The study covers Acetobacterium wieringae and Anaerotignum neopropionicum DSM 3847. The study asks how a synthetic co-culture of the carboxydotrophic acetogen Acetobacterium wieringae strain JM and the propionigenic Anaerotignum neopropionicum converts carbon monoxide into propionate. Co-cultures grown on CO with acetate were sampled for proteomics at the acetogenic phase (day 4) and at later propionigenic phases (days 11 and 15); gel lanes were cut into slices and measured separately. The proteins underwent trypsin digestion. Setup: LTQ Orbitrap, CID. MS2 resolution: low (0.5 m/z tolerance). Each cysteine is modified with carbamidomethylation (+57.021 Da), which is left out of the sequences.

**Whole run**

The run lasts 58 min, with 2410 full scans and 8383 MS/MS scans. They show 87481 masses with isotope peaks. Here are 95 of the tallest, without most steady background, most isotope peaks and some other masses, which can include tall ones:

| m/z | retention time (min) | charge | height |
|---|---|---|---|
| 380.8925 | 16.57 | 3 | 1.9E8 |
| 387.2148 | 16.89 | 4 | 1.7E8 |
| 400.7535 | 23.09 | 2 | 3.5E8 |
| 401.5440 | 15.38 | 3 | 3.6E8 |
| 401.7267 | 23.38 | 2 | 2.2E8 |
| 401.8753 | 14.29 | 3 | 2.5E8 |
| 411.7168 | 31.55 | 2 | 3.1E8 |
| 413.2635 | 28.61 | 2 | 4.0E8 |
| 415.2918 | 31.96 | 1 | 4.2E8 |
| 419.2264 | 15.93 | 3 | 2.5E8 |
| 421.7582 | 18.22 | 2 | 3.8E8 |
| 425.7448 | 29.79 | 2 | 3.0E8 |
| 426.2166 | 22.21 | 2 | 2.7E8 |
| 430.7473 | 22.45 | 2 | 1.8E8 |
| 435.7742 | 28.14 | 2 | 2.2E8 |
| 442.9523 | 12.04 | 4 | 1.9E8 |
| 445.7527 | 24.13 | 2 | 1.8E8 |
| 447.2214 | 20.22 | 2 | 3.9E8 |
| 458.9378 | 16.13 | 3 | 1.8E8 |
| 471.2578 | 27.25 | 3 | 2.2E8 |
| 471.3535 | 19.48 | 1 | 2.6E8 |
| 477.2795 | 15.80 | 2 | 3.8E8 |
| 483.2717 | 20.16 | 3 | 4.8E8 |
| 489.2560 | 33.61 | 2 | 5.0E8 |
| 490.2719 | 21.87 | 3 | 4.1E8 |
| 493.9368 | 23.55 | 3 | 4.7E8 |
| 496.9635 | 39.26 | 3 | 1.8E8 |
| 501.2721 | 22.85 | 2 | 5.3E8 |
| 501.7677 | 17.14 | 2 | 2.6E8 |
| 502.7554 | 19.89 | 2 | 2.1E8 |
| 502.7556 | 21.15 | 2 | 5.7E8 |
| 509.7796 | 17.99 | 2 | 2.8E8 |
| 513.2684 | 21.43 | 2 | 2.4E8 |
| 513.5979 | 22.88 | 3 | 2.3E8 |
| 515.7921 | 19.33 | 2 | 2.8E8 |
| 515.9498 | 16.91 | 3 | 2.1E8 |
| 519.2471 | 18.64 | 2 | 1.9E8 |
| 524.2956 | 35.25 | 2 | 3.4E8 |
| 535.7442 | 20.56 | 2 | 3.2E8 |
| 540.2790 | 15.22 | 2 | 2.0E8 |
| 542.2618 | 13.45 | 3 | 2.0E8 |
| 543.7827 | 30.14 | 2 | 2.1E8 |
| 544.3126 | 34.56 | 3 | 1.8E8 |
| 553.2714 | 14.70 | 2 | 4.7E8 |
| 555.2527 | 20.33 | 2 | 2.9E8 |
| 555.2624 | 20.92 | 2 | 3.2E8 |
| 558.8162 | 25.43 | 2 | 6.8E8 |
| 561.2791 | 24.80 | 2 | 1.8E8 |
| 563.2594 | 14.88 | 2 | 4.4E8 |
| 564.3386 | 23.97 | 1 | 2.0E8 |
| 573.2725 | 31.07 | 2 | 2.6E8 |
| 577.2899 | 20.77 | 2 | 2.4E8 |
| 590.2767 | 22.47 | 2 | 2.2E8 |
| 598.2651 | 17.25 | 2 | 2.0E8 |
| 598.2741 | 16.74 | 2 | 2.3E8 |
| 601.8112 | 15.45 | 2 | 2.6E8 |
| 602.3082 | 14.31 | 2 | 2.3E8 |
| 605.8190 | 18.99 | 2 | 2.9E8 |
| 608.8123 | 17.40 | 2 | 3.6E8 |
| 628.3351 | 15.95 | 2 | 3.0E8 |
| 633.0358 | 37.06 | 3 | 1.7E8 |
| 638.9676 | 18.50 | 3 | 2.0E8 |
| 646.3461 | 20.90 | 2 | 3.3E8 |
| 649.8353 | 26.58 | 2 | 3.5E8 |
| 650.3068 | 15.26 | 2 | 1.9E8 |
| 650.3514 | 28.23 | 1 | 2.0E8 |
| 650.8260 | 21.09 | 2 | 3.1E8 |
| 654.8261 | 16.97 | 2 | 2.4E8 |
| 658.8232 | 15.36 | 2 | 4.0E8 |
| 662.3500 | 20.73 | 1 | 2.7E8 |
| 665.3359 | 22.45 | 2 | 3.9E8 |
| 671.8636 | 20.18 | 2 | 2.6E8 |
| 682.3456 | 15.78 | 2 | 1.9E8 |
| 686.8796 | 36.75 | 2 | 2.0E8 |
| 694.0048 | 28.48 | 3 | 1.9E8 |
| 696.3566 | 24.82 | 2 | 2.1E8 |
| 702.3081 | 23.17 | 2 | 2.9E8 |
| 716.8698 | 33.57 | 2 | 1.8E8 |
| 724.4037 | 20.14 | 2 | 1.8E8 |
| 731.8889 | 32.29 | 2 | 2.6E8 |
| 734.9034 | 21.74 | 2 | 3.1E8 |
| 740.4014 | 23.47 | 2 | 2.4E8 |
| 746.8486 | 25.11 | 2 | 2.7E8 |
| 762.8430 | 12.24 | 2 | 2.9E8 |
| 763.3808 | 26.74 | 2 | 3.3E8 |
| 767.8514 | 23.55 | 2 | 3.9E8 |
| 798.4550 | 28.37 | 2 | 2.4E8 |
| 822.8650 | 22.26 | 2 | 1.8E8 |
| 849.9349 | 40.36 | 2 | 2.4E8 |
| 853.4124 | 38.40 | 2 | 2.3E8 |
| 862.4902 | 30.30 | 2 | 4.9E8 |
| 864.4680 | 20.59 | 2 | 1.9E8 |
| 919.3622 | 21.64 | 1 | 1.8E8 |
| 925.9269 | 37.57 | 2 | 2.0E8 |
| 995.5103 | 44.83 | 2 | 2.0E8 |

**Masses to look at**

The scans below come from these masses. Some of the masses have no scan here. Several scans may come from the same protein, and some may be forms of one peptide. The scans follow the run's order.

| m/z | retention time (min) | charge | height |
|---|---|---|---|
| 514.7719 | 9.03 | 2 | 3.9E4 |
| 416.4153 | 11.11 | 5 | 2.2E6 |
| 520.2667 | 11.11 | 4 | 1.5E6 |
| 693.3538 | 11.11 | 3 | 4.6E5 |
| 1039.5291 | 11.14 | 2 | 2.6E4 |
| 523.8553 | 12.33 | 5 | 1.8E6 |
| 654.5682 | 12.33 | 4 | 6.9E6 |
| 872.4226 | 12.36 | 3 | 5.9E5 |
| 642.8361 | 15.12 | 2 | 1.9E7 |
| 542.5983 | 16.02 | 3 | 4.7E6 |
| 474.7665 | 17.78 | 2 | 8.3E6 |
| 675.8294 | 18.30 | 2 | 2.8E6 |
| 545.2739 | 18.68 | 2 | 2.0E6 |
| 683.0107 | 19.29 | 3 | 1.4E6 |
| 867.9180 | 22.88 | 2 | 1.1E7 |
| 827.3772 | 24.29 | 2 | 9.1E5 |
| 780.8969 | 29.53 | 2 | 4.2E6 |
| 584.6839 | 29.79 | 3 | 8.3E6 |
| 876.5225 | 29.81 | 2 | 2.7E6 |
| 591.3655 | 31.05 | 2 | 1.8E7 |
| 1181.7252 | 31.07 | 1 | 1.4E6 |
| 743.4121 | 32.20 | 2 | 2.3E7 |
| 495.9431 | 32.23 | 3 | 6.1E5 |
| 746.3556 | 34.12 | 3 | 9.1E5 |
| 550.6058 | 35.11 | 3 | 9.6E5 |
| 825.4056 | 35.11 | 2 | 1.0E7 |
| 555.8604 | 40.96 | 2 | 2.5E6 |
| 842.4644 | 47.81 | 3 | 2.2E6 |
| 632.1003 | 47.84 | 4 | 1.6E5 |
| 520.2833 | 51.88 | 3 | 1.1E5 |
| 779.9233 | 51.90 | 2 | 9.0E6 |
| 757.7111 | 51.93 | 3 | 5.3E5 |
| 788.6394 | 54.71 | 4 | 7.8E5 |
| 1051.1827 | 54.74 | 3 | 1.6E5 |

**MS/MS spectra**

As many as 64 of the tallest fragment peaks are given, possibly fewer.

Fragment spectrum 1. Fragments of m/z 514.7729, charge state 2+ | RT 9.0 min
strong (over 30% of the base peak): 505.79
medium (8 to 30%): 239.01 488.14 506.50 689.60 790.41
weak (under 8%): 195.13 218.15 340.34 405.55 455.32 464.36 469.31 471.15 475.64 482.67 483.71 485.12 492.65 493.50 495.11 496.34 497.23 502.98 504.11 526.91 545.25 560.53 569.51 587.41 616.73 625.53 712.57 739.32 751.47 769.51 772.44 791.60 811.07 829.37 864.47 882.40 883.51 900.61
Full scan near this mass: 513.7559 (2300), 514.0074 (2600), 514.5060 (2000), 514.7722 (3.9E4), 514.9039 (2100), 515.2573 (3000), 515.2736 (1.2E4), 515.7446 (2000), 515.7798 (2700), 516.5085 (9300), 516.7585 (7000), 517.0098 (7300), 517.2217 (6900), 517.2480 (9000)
Annotation:
mz,ion
505.79,precursor-H2O^2
790.41,y7
239.01,b2
689.60,y6
464.36,y8^2
791.60,y7 13C
772.44,y7-H2O
882.40,b8
340.34,b3
455.32,y8-H2O^2
769.51,b7
751.47,b7-H2O
883.51,b8 13C
Candidate sequences:
1) THTENSVIK - confident, 99%
Protein: ATP-dependent protease ATPase subunit ClpY (clpY, A0A1F2PDL3)

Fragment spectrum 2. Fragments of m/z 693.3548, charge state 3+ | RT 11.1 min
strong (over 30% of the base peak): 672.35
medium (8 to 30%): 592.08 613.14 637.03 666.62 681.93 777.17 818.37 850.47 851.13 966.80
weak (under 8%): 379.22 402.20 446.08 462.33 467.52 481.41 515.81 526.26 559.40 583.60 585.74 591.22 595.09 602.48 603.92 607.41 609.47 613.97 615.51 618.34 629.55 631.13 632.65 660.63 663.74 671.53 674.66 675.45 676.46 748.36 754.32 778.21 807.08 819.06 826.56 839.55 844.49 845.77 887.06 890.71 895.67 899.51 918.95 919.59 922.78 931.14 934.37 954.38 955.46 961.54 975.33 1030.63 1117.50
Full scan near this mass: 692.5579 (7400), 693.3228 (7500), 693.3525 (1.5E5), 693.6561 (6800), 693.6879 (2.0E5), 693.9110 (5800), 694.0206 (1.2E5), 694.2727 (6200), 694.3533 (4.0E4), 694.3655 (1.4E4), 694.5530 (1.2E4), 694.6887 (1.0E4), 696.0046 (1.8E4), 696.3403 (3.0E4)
Annotation:
mz,ion
637.03,y19^3
777.17,y16^2
613.14,y18^3
666.62,b14-NH3^2
966.80,b20^2
850.47,y17^2
1117.50,y11
918.95,y18^2
931.14,b19^2
602.48,y6
481.41,b10^2
1030.63,y10
526.26,b5
559.40,y11^2
402.20,y4
844.49,y8
379.22,b4
961.54,b10
Candidate sequences:
1) GIAHM(ox)GIGHASGENKAEIAAK - confident, 99%
Protein: Cell division protein FtsZ (ftsZ, A0A136WE68, Anaerotignum neopropionicum)

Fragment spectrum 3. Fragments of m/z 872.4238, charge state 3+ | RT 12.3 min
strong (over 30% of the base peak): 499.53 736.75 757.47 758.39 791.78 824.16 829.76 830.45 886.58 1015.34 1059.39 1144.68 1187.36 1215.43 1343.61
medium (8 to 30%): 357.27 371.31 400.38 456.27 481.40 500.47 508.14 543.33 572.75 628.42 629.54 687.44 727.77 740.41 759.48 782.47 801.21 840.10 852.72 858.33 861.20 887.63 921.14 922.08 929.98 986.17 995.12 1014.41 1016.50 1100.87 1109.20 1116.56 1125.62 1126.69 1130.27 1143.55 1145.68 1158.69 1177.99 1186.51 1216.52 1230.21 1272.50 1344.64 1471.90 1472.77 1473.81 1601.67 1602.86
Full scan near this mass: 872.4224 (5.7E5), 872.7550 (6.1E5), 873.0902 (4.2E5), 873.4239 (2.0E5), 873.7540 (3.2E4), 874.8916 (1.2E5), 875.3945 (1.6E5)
Annotation:
mz,ion
1144.68,b11
791.78,b21^3 or y13-H2O^2
886.58,y7 or b9
1015.34,b10
499.53,y4
758.39,b8
1059.39,b19^2
1215.43,b12
757.47,y6
1343.61,b13
824.16,b22^3
736.75,b14^2 or y12^2
1601.67,b15
1186.51,b21^2
628.42,y5
1014.41,y8
1145.68,b11 13C
1272.50,y10
1016.50,b10 13C
1143.55,y9
1472.77,b14
1471.90,y12
508.14,b10^2 or y8^2
1602.86,b15 13C
1130.27,y20^2
801.21,y13^2 or b15^2
1216.52,b12 13C
687.44,b7
740.41,b8-H2O or y6-NH3
1473.81,b14 13C
1344.64,b13 13C
543.33,b5
759.48,b8 13C
456.27,b4
400.38,y3
500.47,y4 13C
629.54,y5 13C
572.75,b11^2
481.40,y4-H2O
357.27,b3
1125.62,y9-H2O
1230.21,y22^2
Candidate sequences:
1) RAEVSSGAQEEAQEEKEEEVRPK - confident, 99%
Protein: Cell division protein FtsZ (ftsZ, A0A136WE68, Anaerotignum neopropionicum)

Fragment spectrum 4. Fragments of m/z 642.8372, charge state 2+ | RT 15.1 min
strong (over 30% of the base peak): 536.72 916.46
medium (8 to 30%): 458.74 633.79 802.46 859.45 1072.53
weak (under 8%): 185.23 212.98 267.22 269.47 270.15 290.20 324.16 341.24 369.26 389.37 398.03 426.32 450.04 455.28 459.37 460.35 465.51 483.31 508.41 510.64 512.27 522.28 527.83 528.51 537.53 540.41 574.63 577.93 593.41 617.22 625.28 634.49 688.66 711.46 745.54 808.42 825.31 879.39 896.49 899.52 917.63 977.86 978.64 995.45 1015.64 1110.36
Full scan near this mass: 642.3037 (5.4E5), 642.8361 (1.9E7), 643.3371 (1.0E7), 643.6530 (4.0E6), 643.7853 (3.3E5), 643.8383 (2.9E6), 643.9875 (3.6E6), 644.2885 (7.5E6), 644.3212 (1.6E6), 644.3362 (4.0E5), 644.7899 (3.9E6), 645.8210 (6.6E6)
Annotation:
mz,ion
916.46,y10
536.72,y12^2
859.45,y9
633.79,precursor-H2O^2
1072.53,y12
458.74,y10^2
802.46,y8
745.54,y7
341.24,a4
508.41,y11^2
369.26,b4
527.83,y12-H2O^2
290.20,y2
593.41,y13^2
995.45,b12
460.35,y4
389.37,y3
1015.64,y11
270.15,b3
540.41,b7
808.42,b10-NH3
899.52,y10-NH3
917.63,y10 13C
Candidate sequences:
1) VIGVGGGGNNAVDR - confident, 99%
Protein: Cell division protein FtsZ (ftsZ, A0A136WE68, Anaerotignum neopropionicum)

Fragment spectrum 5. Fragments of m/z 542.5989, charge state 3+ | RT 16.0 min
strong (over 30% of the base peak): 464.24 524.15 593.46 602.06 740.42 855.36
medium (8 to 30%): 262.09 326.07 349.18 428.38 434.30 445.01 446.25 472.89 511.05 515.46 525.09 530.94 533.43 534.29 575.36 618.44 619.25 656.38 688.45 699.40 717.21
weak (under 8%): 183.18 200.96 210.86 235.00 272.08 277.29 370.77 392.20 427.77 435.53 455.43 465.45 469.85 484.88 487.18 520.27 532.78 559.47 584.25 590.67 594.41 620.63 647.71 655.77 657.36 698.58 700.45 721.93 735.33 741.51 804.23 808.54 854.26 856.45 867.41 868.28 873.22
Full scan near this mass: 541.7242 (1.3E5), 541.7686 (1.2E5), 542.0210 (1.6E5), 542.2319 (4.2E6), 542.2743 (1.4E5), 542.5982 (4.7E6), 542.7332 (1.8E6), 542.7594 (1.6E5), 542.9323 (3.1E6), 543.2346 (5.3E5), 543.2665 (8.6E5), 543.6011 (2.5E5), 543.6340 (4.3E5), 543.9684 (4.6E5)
Annotation:
mz,ion
446.25,y4
445.01,y8^2
688.45,y6
434.30,b7^2
469.85,b8^2
559.47,y5
487.18,b4-NH3
867.41,b7
Candidate sequences:
1) M(ox)KEVYAEAEINANK - tentative, 60%
2) something unlisted - tentative, 40%
Protein: ATP-dependent protease ATPase subunit ClpY (clpY, A0A1F2PDL3), if the peptide is right

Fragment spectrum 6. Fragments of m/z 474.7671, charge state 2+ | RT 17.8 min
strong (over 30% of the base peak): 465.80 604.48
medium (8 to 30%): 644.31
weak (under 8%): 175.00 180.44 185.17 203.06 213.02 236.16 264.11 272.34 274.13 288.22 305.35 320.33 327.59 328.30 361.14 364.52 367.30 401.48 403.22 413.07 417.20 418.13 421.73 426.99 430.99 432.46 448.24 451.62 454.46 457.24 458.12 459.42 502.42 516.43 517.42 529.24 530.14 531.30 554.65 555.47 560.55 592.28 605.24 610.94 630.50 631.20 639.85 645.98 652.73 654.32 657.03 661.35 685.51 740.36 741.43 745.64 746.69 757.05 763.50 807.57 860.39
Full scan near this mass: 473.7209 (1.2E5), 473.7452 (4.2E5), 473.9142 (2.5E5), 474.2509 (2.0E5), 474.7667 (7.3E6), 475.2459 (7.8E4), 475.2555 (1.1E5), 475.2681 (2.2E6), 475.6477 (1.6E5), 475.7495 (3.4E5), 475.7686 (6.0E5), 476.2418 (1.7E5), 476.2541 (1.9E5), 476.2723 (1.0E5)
Annotation:
mz,ion
465.80,precursor-H2O^2
644.31,b5-NH3
531.30,b4-NH3
175.00,y1
403.22,b3-NH3
288.22,y2
529.24,y4
661.35,b5
264.11,a2
Candidate sequences:
1) QYQQLIR - leaning, 80%
2) something unlisted - doubtful, 20%
Protein: ATP-dependent protease ATPase subunit ClpY (clpY, A0A1F2PDL3), if the peptide is right

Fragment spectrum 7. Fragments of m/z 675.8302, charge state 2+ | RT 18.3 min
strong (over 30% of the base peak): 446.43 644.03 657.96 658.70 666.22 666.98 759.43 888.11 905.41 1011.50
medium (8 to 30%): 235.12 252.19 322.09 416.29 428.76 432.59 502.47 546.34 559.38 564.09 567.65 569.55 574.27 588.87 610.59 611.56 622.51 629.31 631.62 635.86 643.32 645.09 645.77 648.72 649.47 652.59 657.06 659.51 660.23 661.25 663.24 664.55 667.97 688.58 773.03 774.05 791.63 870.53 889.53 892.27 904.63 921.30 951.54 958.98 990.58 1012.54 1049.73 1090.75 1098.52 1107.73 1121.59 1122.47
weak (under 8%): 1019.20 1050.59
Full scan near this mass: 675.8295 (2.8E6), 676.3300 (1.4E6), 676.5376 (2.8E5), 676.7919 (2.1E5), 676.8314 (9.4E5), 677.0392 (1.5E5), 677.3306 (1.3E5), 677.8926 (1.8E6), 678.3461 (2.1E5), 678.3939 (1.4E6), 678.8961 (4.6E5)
Annotation:
mz,ion
666.98,precursor-H2O^2
759.43,y7
446.43,y4
905.41,b8
611.56,y11^2
559.38,y5
663.24,b6
688.58,y6
574.27,b5-H2O
1019.20,b9
Candidate sequences:
1) EVYAEAEINANK - confident, 99%
Protein: ATP-dependent protease ATPase subunit ClpY (clpY, A0A1F2PDL3)

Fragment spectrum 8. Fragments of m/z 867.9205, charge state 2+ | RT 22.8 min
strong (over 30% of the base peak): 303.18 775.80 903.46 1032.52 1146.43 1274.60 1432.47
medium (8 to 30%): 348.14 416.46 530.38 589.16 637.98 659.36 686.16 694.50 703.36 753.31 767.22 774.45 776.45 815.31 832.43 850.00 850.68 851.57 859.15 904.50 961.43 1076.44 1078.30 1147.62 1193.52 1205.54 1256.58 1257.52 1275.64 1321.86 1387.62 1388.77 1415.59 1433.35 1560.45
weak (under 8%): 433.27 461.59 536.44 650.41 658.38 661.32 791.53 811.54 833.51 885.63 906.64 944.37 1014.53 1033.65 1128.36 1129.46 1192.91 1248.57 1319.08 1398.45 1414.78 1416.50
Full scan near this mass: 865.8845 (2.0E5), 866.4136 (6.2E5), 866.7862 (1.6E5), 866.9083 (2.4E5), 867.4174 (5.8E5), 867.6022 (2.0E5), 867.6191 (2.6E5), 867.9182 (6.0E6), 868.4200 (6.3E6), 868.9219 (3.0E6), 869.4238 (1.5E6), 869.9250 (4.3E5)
Annotation:
mz,ion
1146.43,y10
903.46,y8
1274.60,y11
1032.52,y9
775.80,y13^2
303.18,y3
774.45,y7
1257.52,y11-NH3
1147.62,y10 13C
1387.62,y12
659.36,y6
859.15,precursor-H2O^2
530.38,y5
416.46,y4
1415.59,b12-NH3
694.50,y12^2
1275.64,y11 13C
1076.44,b9
348.14,b3
832.43,b7
703.36,b6
1205.54,b10
1256.58,y11-H2O
961.43,b8
904.50,y8 13C
637.98,y11^2
1388.77,y12 13C
944.37,b8-NH3
1033.65,y9 13C
1414.78,b12-H2O
1416.50,b12-NH3 13C
433.27,a4
833.51,b7 13C
1014.53,y9-H2O
1129.46,y10-NH3
811.54,y14^2
Candidate sequences:
1) IAYLQNEEDENIGAR - confident, 99%
Protein: ATP-dependent protease ATPase subunit ClpY (clpY, A0A1F2PDL3)

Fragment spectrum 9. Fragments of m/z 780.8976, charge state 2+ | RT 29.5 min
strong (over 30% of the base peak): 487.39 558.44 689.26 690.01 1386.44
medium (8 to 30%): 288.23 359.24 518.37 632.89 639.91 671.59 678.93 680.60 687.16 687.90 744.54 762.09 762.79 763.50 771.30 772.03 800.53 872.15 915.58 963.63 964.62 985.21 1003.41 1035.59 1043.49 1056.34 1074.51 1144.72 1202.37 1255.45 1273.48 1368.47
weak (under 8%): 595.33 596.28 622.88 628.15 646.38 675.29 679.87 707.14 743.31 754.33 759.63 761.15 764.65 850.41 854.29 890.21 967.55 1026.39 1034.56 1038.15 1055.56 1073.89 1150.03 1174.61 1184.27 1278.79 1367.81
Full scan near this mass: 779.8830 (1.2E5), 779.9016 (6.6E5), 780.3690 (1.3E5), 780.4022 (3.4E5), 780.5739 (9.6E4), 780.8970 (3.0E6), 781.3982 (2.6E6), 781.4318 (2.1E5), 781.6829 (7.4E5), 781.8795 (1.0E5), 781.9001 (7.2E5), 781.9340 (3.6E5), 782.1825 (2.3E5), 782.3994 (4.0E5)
Annotation:
mz,ion
558.44,y5
1386.44,b13
487.39,y4
915.58,y8
678.93,y12-H2O^2
1144.72,y10
687.90,y12^2
1202.37,b11
359.24,y3
772.03,precursor-H2O^2
1273.48,b12 or y11
1003.41,b9
1043.49,y9
1255.45,b12-H2O or y11-H2O
671.59,y6
1074.51,b10
1056.34,b10-H2O
800.53,y7
518.37,b5
288.23,y2 or b3
890.21,b8
761.15,b7
646.38,b6
1026.39,y9-NH3
743.31,b7-H2O
1174.61,a11
Candidate sequences:
1) SVTETQDEIAQALR - confident, 99%
Protein: Cell division protein FtsZ (ftsZ, A0A136WE68, Anaerotignum neopropionicum)

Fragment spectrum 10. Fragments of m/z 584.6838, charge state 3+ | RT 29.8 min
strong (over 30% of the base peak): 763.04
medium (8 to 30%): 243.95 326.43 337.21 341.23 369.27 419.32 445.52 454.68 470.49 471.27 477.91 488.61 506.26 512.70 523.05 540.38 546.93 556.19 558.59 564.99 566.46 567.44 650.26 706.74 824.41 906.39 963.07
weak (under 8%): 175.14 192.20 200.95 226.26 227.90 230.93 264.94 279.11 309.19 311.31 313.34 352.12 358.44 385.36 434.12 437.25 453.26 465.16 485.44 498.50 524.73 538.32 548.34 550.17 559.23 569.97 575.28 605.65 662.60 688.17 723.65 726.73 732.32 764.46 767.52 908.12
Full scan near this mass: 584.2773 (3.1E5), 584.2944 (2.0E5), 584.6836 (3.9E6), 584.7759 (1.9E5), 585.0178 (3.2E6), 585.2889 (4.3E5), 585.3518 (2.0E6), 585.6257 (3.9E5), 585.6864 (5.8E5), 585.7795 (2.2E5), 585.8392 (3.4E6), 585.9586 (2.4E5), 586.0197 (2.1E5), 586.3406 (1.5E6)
Annotation:
mz,ion
763.04,y15^2
706.74,y14^2
567.44,b5
650.26,y13^2
564.99,y11^2
341.23,b3
546.93,y16^3
175.14,y1
313.34,a3
Candidate sequences:
1) NIILIGPTGVGKTEIAR - confident, 98%
Protein: ATP-dependent protease ATPase subunit ClpY (clpY, A0A1F2PDL3)

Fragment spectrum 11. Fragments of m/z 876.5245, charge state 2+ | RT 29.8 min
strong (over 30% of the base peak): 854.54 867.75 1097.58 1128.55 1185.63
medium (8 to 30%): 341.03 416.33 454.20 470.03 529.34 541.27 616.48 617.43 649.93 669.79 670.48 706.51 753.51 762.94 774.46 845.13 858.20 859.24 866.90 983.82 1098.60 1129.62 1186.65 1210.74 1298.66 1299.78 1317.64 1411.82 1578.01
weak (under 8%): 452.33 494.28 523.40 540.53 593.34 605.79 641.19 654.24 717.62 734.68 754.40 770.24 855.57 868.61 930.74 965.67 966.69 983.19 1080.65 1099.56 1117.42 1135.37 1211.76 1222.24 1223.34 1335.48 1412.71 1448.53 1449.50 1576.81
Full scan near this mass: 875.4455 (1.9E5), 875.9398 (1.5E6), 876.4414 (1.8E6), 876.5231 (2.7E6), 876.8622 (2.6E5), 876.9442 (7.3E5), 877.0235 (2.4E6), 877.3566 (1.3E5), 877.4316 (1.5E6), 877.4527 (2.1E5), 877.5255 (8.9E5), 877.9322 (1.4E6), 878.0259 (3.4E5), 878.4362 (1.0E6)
Same neutral mass as scan 10, in a different charge state and at about the same time. Shared peaks include scan 10's b3, y13^2, y14^2 and y15^2.
Annotation:
mz,ion
1185.63,y12
1128.55,y11
867.75,precursor-H2O^2
1298.66,y13
1186.65,y12 13C
706.51,y14^2
341.03,b3
1411.82,y14
774.46,y7
762.94,y15^2
649.93,y13^2
454.20,b4
1129.62,y11 13C
1299.78,y13 13C
1578.01,b16
593.34,y12^2
1412.71,y14 13C
Candidate sequences:
1) NIILIGPTGVGKTEIAR - confident, 99%
Protein: ATP-dependent protease ATPase subunit ClpY (clpY, A0A1F2PDL3)

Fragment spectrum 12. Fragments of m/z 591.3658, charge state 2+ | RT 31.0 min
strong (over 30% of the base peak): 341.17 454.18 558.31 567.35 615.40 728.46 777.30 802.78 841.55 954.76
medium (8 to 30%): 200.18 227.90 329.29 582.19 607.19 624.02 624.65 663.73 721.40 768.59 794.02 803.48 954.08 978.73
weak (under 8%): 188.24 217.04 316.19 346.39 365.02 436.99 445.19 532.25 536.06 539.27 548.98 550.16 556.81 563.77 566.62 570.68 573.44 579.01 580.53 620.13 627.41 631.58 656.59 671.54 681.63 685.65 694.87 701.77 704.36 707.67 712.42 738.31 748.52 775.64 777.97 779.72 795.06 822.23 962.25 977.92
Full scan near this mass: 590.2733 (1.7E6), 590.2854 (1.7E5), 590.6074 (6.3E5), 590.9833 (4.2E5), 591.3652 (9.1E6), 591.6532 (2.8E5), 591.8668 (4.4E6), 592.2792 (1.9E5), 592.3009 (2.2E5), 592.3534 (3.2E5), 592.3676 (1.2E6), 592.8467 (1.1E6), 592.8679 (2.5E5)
Relative to scan 11, this peptide measures about 570.32 Da lighter. Recurring here: scan 11's b3 and b4. Shifted by that mass: scan 11's y11 to 558.31 (y6 here), y12 to 615.40 (y7 here), y13 to 728.46 (y8 here), y14 to 841.55 (y9 here).
Annotation:
mz,ion
615.40,y7
954.76,y10
841.55,y9
728.46,y8
567.35,b5
341.17,b3
558.31,y6
454.18,b4
721.40,b7
227.90,b2
582.19,precursor-H2O^2
978.73,b10
200.18,a2
607.19,b6-NH3
704.36,b7-NH3
Candidate sequences:
1) NIILIGPTGVGK - confident, 99%
Protein: ATP-dependent protease ATPase subunit ClpY (clpY, A0A1F2PDL3)

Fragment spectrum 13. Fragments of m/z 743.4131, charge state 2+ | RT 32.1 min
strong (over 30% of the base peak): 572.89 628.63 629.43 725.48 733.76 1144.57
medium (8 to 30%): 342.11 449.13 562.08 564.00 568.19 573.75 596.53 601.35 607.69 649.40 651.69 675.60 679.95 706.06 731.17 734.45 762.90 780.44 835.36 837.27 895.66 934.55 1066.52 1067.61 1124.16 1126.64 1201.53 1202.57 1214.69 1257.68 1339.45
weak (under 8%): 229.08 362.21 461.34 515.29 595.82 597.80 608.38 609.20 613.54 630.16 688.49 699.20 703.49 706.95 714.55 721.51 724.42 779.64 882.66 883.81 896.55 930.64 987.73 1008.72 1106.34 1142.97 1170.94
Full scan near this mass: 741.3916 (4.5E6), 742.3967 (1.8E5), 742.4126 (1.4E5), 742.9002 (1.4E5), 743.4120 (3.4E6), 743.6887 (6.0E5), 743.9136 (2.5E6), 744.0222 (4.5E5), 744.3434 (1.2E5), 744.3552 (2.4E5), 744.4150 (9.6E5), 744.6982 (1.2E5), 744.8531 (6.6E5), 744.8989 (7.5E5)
Annotation:
mz,ion
1144.57,y11
572.89,y11^2
629.43,y12^2
734.45,precursor-H2O^2
835.36,y8
934.55,y9
780.44,b7
1257.68,y12
564.00,y11-H2O^2
342.11,b3
649.40,y6
562.08,y5
1126.64,y11-H2O
1339.45,b13
837.27,b8
688.49,y7-H2O
461.34,y4
229.08,b2
362.21,y3
515.29,y10-H2O^2
Candidate sequences:
1) DILPIVEGSTVNTK - confident, 99%
Protein: ATP-dependent protease ATPase subunit ClpY (clpY, A0A1F2PDL3)

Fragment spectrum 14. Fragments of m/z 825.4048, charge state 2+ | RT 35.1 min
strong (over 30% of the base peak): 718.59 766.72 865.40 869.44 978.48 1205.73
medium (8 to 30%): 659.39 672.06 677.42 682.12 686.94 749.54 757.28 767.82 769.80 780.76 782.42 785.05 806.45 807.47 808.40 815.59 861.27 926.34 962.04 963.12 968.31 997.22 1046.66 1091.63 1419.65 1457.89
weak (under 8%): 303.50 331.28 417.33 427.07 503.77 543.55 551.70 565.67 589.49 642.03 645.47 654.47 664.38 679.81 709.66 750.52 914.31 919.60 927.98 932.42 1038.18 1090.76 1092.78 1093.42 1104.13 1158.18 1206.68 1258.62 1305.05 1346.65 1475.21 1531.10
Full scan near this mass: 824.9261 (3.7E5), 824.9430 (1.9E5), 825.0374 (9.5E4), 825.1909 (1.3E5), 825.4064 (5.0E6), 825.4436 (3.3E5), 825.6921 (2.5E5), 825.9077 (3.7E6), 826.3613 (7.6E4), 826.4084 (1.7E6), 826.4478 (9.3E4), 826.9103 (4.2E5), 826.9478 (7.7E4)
Annotation:
mz,ion
865.40,y7
978.48,y8
718.59,y6
1205.73,y10
672.06,b6
1419.65,y12
1091.63,y9
1206.68,y10 13C
654.47,b6-H2O
427.07,b4-H2O
589.49,y5
1092.78,y9 13C
932.42,b8
417.33,a4
Candidate sequences:
1) TEDVNLIFEDEAVR - confident, 99%
Protein: ATP-dependent protease ATPase subunit ClpY (clpY, A0A1F2PDL3)

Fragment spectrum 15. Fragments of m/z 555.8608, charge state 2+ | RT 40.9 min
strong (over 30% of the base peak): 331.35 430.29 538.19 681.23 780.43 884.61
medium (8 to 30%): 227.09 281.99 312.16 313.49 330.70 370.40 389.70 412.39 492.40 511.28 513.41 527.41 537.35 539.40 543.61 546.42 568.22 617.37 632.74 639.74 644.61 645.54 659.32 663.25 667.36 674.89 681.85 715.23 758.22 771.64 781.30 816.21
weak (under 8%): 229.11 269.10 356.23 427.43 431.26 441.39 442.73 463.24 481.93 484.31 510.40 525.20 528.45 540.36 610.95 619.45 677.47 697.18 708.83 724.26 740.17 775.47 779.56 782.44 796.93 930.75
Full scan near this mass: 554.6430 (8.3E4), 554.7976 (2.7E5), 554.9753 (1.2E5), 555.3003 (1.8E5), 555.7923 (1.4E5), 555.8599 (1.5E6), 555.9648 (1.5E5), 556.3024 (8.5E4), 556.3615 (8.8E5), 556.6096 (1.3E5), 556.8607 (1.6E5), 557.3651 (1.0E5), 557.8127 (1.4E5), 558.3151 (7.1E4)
Annotation:
mz,ion
884.61,y8
430.29,y4
780.43,b7
681.23,b6
331.35,y3
568.22,b5
227.09,b2
781.30,b7 13C
771.64,y7
312.16,a3
525.20,y5-H2O
431.26,y4 13C
442.73,y8^2
Candidate sequences:
1) IILDILVPSK - confident, 99%
Protein: ATP-dependent protease ATPase subunit ClpY (clpY, A0A1F2PDL3)

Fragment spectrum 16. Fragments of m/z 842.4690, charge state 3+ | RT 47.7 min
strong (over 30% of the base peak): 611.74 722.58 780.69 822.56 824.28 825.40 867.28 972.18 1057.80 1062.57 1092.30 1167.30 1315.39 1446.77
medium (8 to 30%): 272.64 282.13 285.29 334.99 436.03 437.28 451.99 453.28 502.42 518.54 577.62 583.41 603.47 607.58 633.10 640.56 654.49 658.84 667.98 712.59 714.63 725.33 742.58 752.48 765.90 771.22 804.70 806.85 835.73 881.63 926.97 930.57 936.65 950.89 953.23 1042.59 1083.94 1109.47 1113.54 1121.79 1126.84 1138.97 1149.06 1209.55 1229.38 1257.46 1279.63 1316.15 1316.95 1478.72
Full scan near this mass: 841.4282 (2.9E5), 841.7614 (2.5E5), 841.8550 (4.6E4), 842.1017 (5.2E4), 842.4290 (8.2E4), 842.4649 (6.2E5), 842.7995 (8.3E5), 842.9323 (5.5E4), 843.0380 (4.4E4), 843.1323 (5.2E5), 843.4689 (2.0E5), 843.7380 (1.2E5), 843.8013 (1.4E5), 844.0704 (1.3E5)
Annotation:
mz,ion
972.18,y18^2
722.58,y13^2 or y6
1167.30,b23-H2O^2
1062.57,y9
822.56,y15^2
658.84,y12^2
453.28,b5-NH3
583.41,b6
285.29,b3
1126.84,b22^2
752.48,b8-NH3
654.49,b7 or b13^2
835.73,y7
936.65,y17^2
607.58,y5
765.90,y14^2
Candidate sequences:
1) QGVQGIADLISKPGVINLDFADVR - fairly confident, 90%
Protein: Cell division protein FtsZ (ftsZ, A0A136WE68, Anaerotignum neopropionicum)

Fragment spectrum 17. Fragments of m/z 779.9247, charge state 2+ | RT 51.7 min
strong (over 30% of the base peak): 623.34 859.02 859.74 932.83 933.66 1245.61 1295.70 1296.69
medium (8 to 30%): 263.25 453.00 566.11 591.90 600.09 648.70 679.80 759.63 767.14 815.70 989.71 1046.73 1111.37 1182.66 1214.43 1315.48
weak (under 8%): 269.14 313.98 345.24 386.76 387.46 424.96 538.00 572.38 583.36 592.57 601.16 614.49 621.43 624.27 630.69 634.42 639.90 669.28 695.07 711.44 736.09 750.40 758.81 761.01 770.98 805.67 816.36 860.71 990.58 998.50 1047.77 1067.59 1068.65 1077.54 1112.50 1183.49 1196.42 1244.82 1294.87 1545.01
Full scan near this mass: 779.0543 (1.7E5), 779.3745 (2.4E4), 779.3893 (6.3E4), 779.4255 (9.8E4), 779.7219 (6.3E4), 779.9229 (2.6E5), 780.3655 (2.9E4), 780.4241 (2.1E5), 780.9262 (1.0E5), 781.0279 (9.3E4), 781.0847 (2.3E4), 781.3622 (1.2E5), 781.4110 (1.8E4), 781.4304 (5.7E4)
Annotation:
mz,ion
623.34,y11^2
1245.61,y11
679.80,y12^2
1315.48,b12
1214.43,b11
1067.59,b10
345.24,y3
770.98,precursor-H2O^2
736.09,y6
313.98,b3
1077.54,y9
1196.42,b11-H2O
1068.65,b10 13C
Candidate sequences:
1) SLLPADLIDEFTPK - confident, 99%
Protein: ATP-dependent protease ATPase subunit ClpY (clpY, A0A1F2PDL3)

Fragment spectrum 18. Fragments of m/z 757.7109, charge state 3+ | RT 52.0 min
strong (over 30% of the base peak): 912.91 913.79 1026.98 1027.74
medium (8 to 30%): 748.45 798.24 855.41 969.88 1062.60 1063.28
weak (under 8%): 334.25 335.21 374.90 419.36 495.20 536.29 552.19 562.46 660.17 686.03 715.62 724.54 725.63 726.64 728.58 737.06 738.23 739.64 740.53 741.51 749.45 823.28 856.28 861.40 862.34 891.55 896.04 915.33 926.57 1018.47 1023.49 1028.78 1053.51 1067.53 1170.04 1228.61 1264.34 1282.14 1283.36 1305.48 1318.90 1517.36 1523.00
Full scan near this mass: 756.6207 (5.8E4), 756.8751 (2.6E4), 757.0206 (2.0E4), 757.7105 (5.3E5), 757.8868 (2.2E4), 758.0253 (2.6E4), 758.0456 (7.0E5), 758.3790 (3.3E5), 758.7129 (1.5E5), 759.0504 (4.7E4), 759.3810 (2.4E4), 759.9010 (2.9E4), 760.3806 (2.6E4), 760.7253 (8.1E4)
Annotation:
mz,ion
1026.98,y17^2
912.91,y15^2
969.88,y16^2
748.45,y6
855.41,y14^2
1062.60,y18^2
798.24,y13^2
334.25,b3
536.29,y4
724.54,y12^2
562.46,b5
749.45,y6 13C
861.40,y7
374.90,y6^2
Candidate sequences:
1) FADLDDFESEIKIPDFLTR - confident, 99%
Protein: Cell division protein FtsZ (ftsZ, A0A136WE68, Anaerotignum neopropionicum)

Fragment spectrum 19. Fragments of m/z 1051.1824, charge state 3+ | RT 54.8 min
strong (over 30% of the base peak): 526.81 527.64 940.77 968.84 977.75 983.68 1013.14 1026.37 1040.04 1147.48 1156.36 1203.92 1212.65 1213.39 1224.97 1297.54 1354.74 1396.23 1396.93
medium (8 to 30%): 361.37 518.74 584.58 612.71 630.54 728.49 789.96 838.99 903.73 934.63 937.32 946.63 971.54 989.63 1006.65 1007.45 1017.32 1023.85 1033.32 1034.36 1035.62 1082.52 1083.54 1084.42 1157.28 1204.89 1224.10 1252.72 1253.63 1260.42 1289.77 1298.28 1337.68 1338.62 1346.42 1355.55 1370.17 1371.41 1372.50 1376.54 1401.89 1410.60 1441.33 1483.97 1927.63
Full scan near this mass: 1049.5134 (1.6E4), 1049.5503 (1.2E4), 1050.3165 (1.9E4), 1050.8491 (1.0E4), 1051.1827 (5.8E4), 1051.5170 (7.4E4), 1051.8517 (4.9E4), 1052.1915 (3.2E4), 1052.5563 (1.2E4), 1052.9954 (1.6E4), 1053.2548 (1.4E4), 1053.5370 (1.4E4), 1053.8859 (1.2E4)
Annotation:
mz,ion
1156.36,y21^2
1013.14,y28^3
1212.65,y22^2
1354.74,y25^2
1396.23,b26^2
1026.37,y19^2
968.84,y18^2
1297.54,y24^2
612.71,y12^2
789.96,y15^2
1082.52,y20^2
630.54,y6
584.58,y11^2
903.73,y25^3 or y17^2
361.37,y3
971.54,b9-NH3
1338.62,b25^2
1337.68,y13
1252.72,b23-H2O^2
728.49,b7
Candidate sequences:
1) DAEQNGIIFIDEIDKIIGN(deam)GNNHGPDVSR - fairly confident, 90%
Protein: ATP-dependent protease ATPase subunit ClpY (clpY, A0A1F2PDL3)

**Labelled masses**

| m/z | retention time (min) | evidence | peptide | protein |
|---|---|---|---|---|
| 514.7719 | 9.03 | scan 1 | THTENSVIK | clpY |
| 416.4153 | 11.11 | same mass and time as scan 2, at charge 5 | GIAHM(ox)GIGHASGENKAEIAAK | ftsZ |
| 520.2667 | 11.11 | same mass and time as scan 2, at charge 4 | GIAHM(ox)GIGHASGENKAEIAAK | ftsZ |
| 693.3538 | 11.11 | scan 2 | GIAHM(ox)GIGHASGENKAEIAAK | ftsZ |
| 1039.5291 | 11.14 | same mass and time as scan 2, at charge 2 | GIAHM(ox)GIGHASGENKAEIAAK | ftsZ |
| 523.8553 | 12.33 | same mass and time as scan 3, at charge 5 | RAEVSSGAQEEAQEEKEEEVRPK | ftsZ |
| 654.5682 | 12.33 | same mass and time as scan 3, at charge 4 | RAEVSSGAQEEAQEEKEEEVRPK | ftsZ |
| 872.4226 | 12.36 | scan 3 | RAEVSSGAQEEAQEEKEEEVRPK | ftsZ |
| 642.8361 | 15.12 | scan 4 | VIGVGGGGNNAVDR | ftsZ |
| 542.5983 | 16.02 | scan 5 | M(ox)KEVYAEAEINANK (uncertain) | clpY, if the peptide is right |
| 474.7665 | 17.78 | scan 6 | QYQQLIR (uncertain) | clpY, if the peptide is right |
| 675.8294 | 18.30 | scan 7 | EVYAEAEINANK | clpY |
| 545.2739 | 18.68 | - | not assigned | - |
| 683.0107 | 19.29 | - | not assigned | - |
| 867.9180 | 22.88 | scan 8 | IAYLQNEEDENIGAR | clpY |
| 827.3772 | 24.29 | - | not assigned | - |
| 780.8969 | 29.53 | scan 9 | SVTETQDEIAQALR | ftsZ |
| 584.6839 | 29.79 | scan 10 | NIILIGPTGVGKTEIAR | clpY |
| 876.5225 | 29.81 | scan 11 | NIILIGPTGVGKTEIAR | clpY |
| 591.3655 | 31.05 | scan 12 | NIILIGPTGVGK | clpY |
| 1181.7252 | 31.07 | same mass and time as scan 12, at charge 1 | NIILIGPTGVGK | clpY |
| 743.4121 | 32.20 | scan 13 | DILPIVEGSTVNTK | clpY |
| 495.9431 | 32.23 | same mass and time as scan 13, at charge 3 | DILPIVEGSTVNTK | clpY |
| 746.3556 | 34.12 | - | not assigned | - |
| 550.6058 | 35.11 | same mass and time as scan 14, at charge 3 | TEDVNLIFEDEAVR | clpY |
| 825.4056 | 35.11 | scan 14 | TEDVNLIFEDEAVR | clpY |
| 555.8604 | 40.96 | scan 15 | IILDILVPSK | clpY |
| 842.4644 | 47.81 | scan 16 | QGVQGIADLISKPGVINLDFADVR | ftsZ |
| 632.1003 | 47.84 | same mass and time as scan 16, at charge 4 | QGVQGIADLISKPGVINLDFADVR | ftsZ |
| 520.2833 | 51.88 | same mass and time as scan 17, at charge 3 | SLLPADLIDEFTPK | clpY |
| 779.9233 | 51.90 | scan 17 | SLLPADLIDEFTPK | clpY |
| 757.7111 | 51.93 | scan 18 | FADLDDFESEIKIPDFLTR | ftsZ |
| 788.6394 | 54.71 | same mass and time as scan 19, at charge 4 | DAEQNGIIFIDEIDKIIGN(deam)GNNHGPDVSR | clpY |
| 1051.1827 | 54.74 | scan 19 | DAEQNGIIFIDEIDKIIGN(deam)GNNHGPDVSR | clpY |

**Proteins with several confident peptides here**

- Scans 1, 7, 8, 10, 11, 12, 13, 14, 15, 17 and 19: 10 peptides of ATP-dependent protease ATPase subunit ClpY (clpY, A0A1F2PDL3). These scans cover residues 38-68, 118-139, 271-299, 305-318, 370-378, 386-399 and 404-418 of its 468 residues. Scans 5 and 6 may belong here too.
- Scans 2, 3, 4, 9, 16 and 18: 6 peptides of Cell division protein FtsZ (ftsZ, A0A136WE68, Anaerotignum neopropionicum). These scans cover residues 16-29, 81-94, 192-215, 222-242, 326-348 and 350-368 of its 371 residues.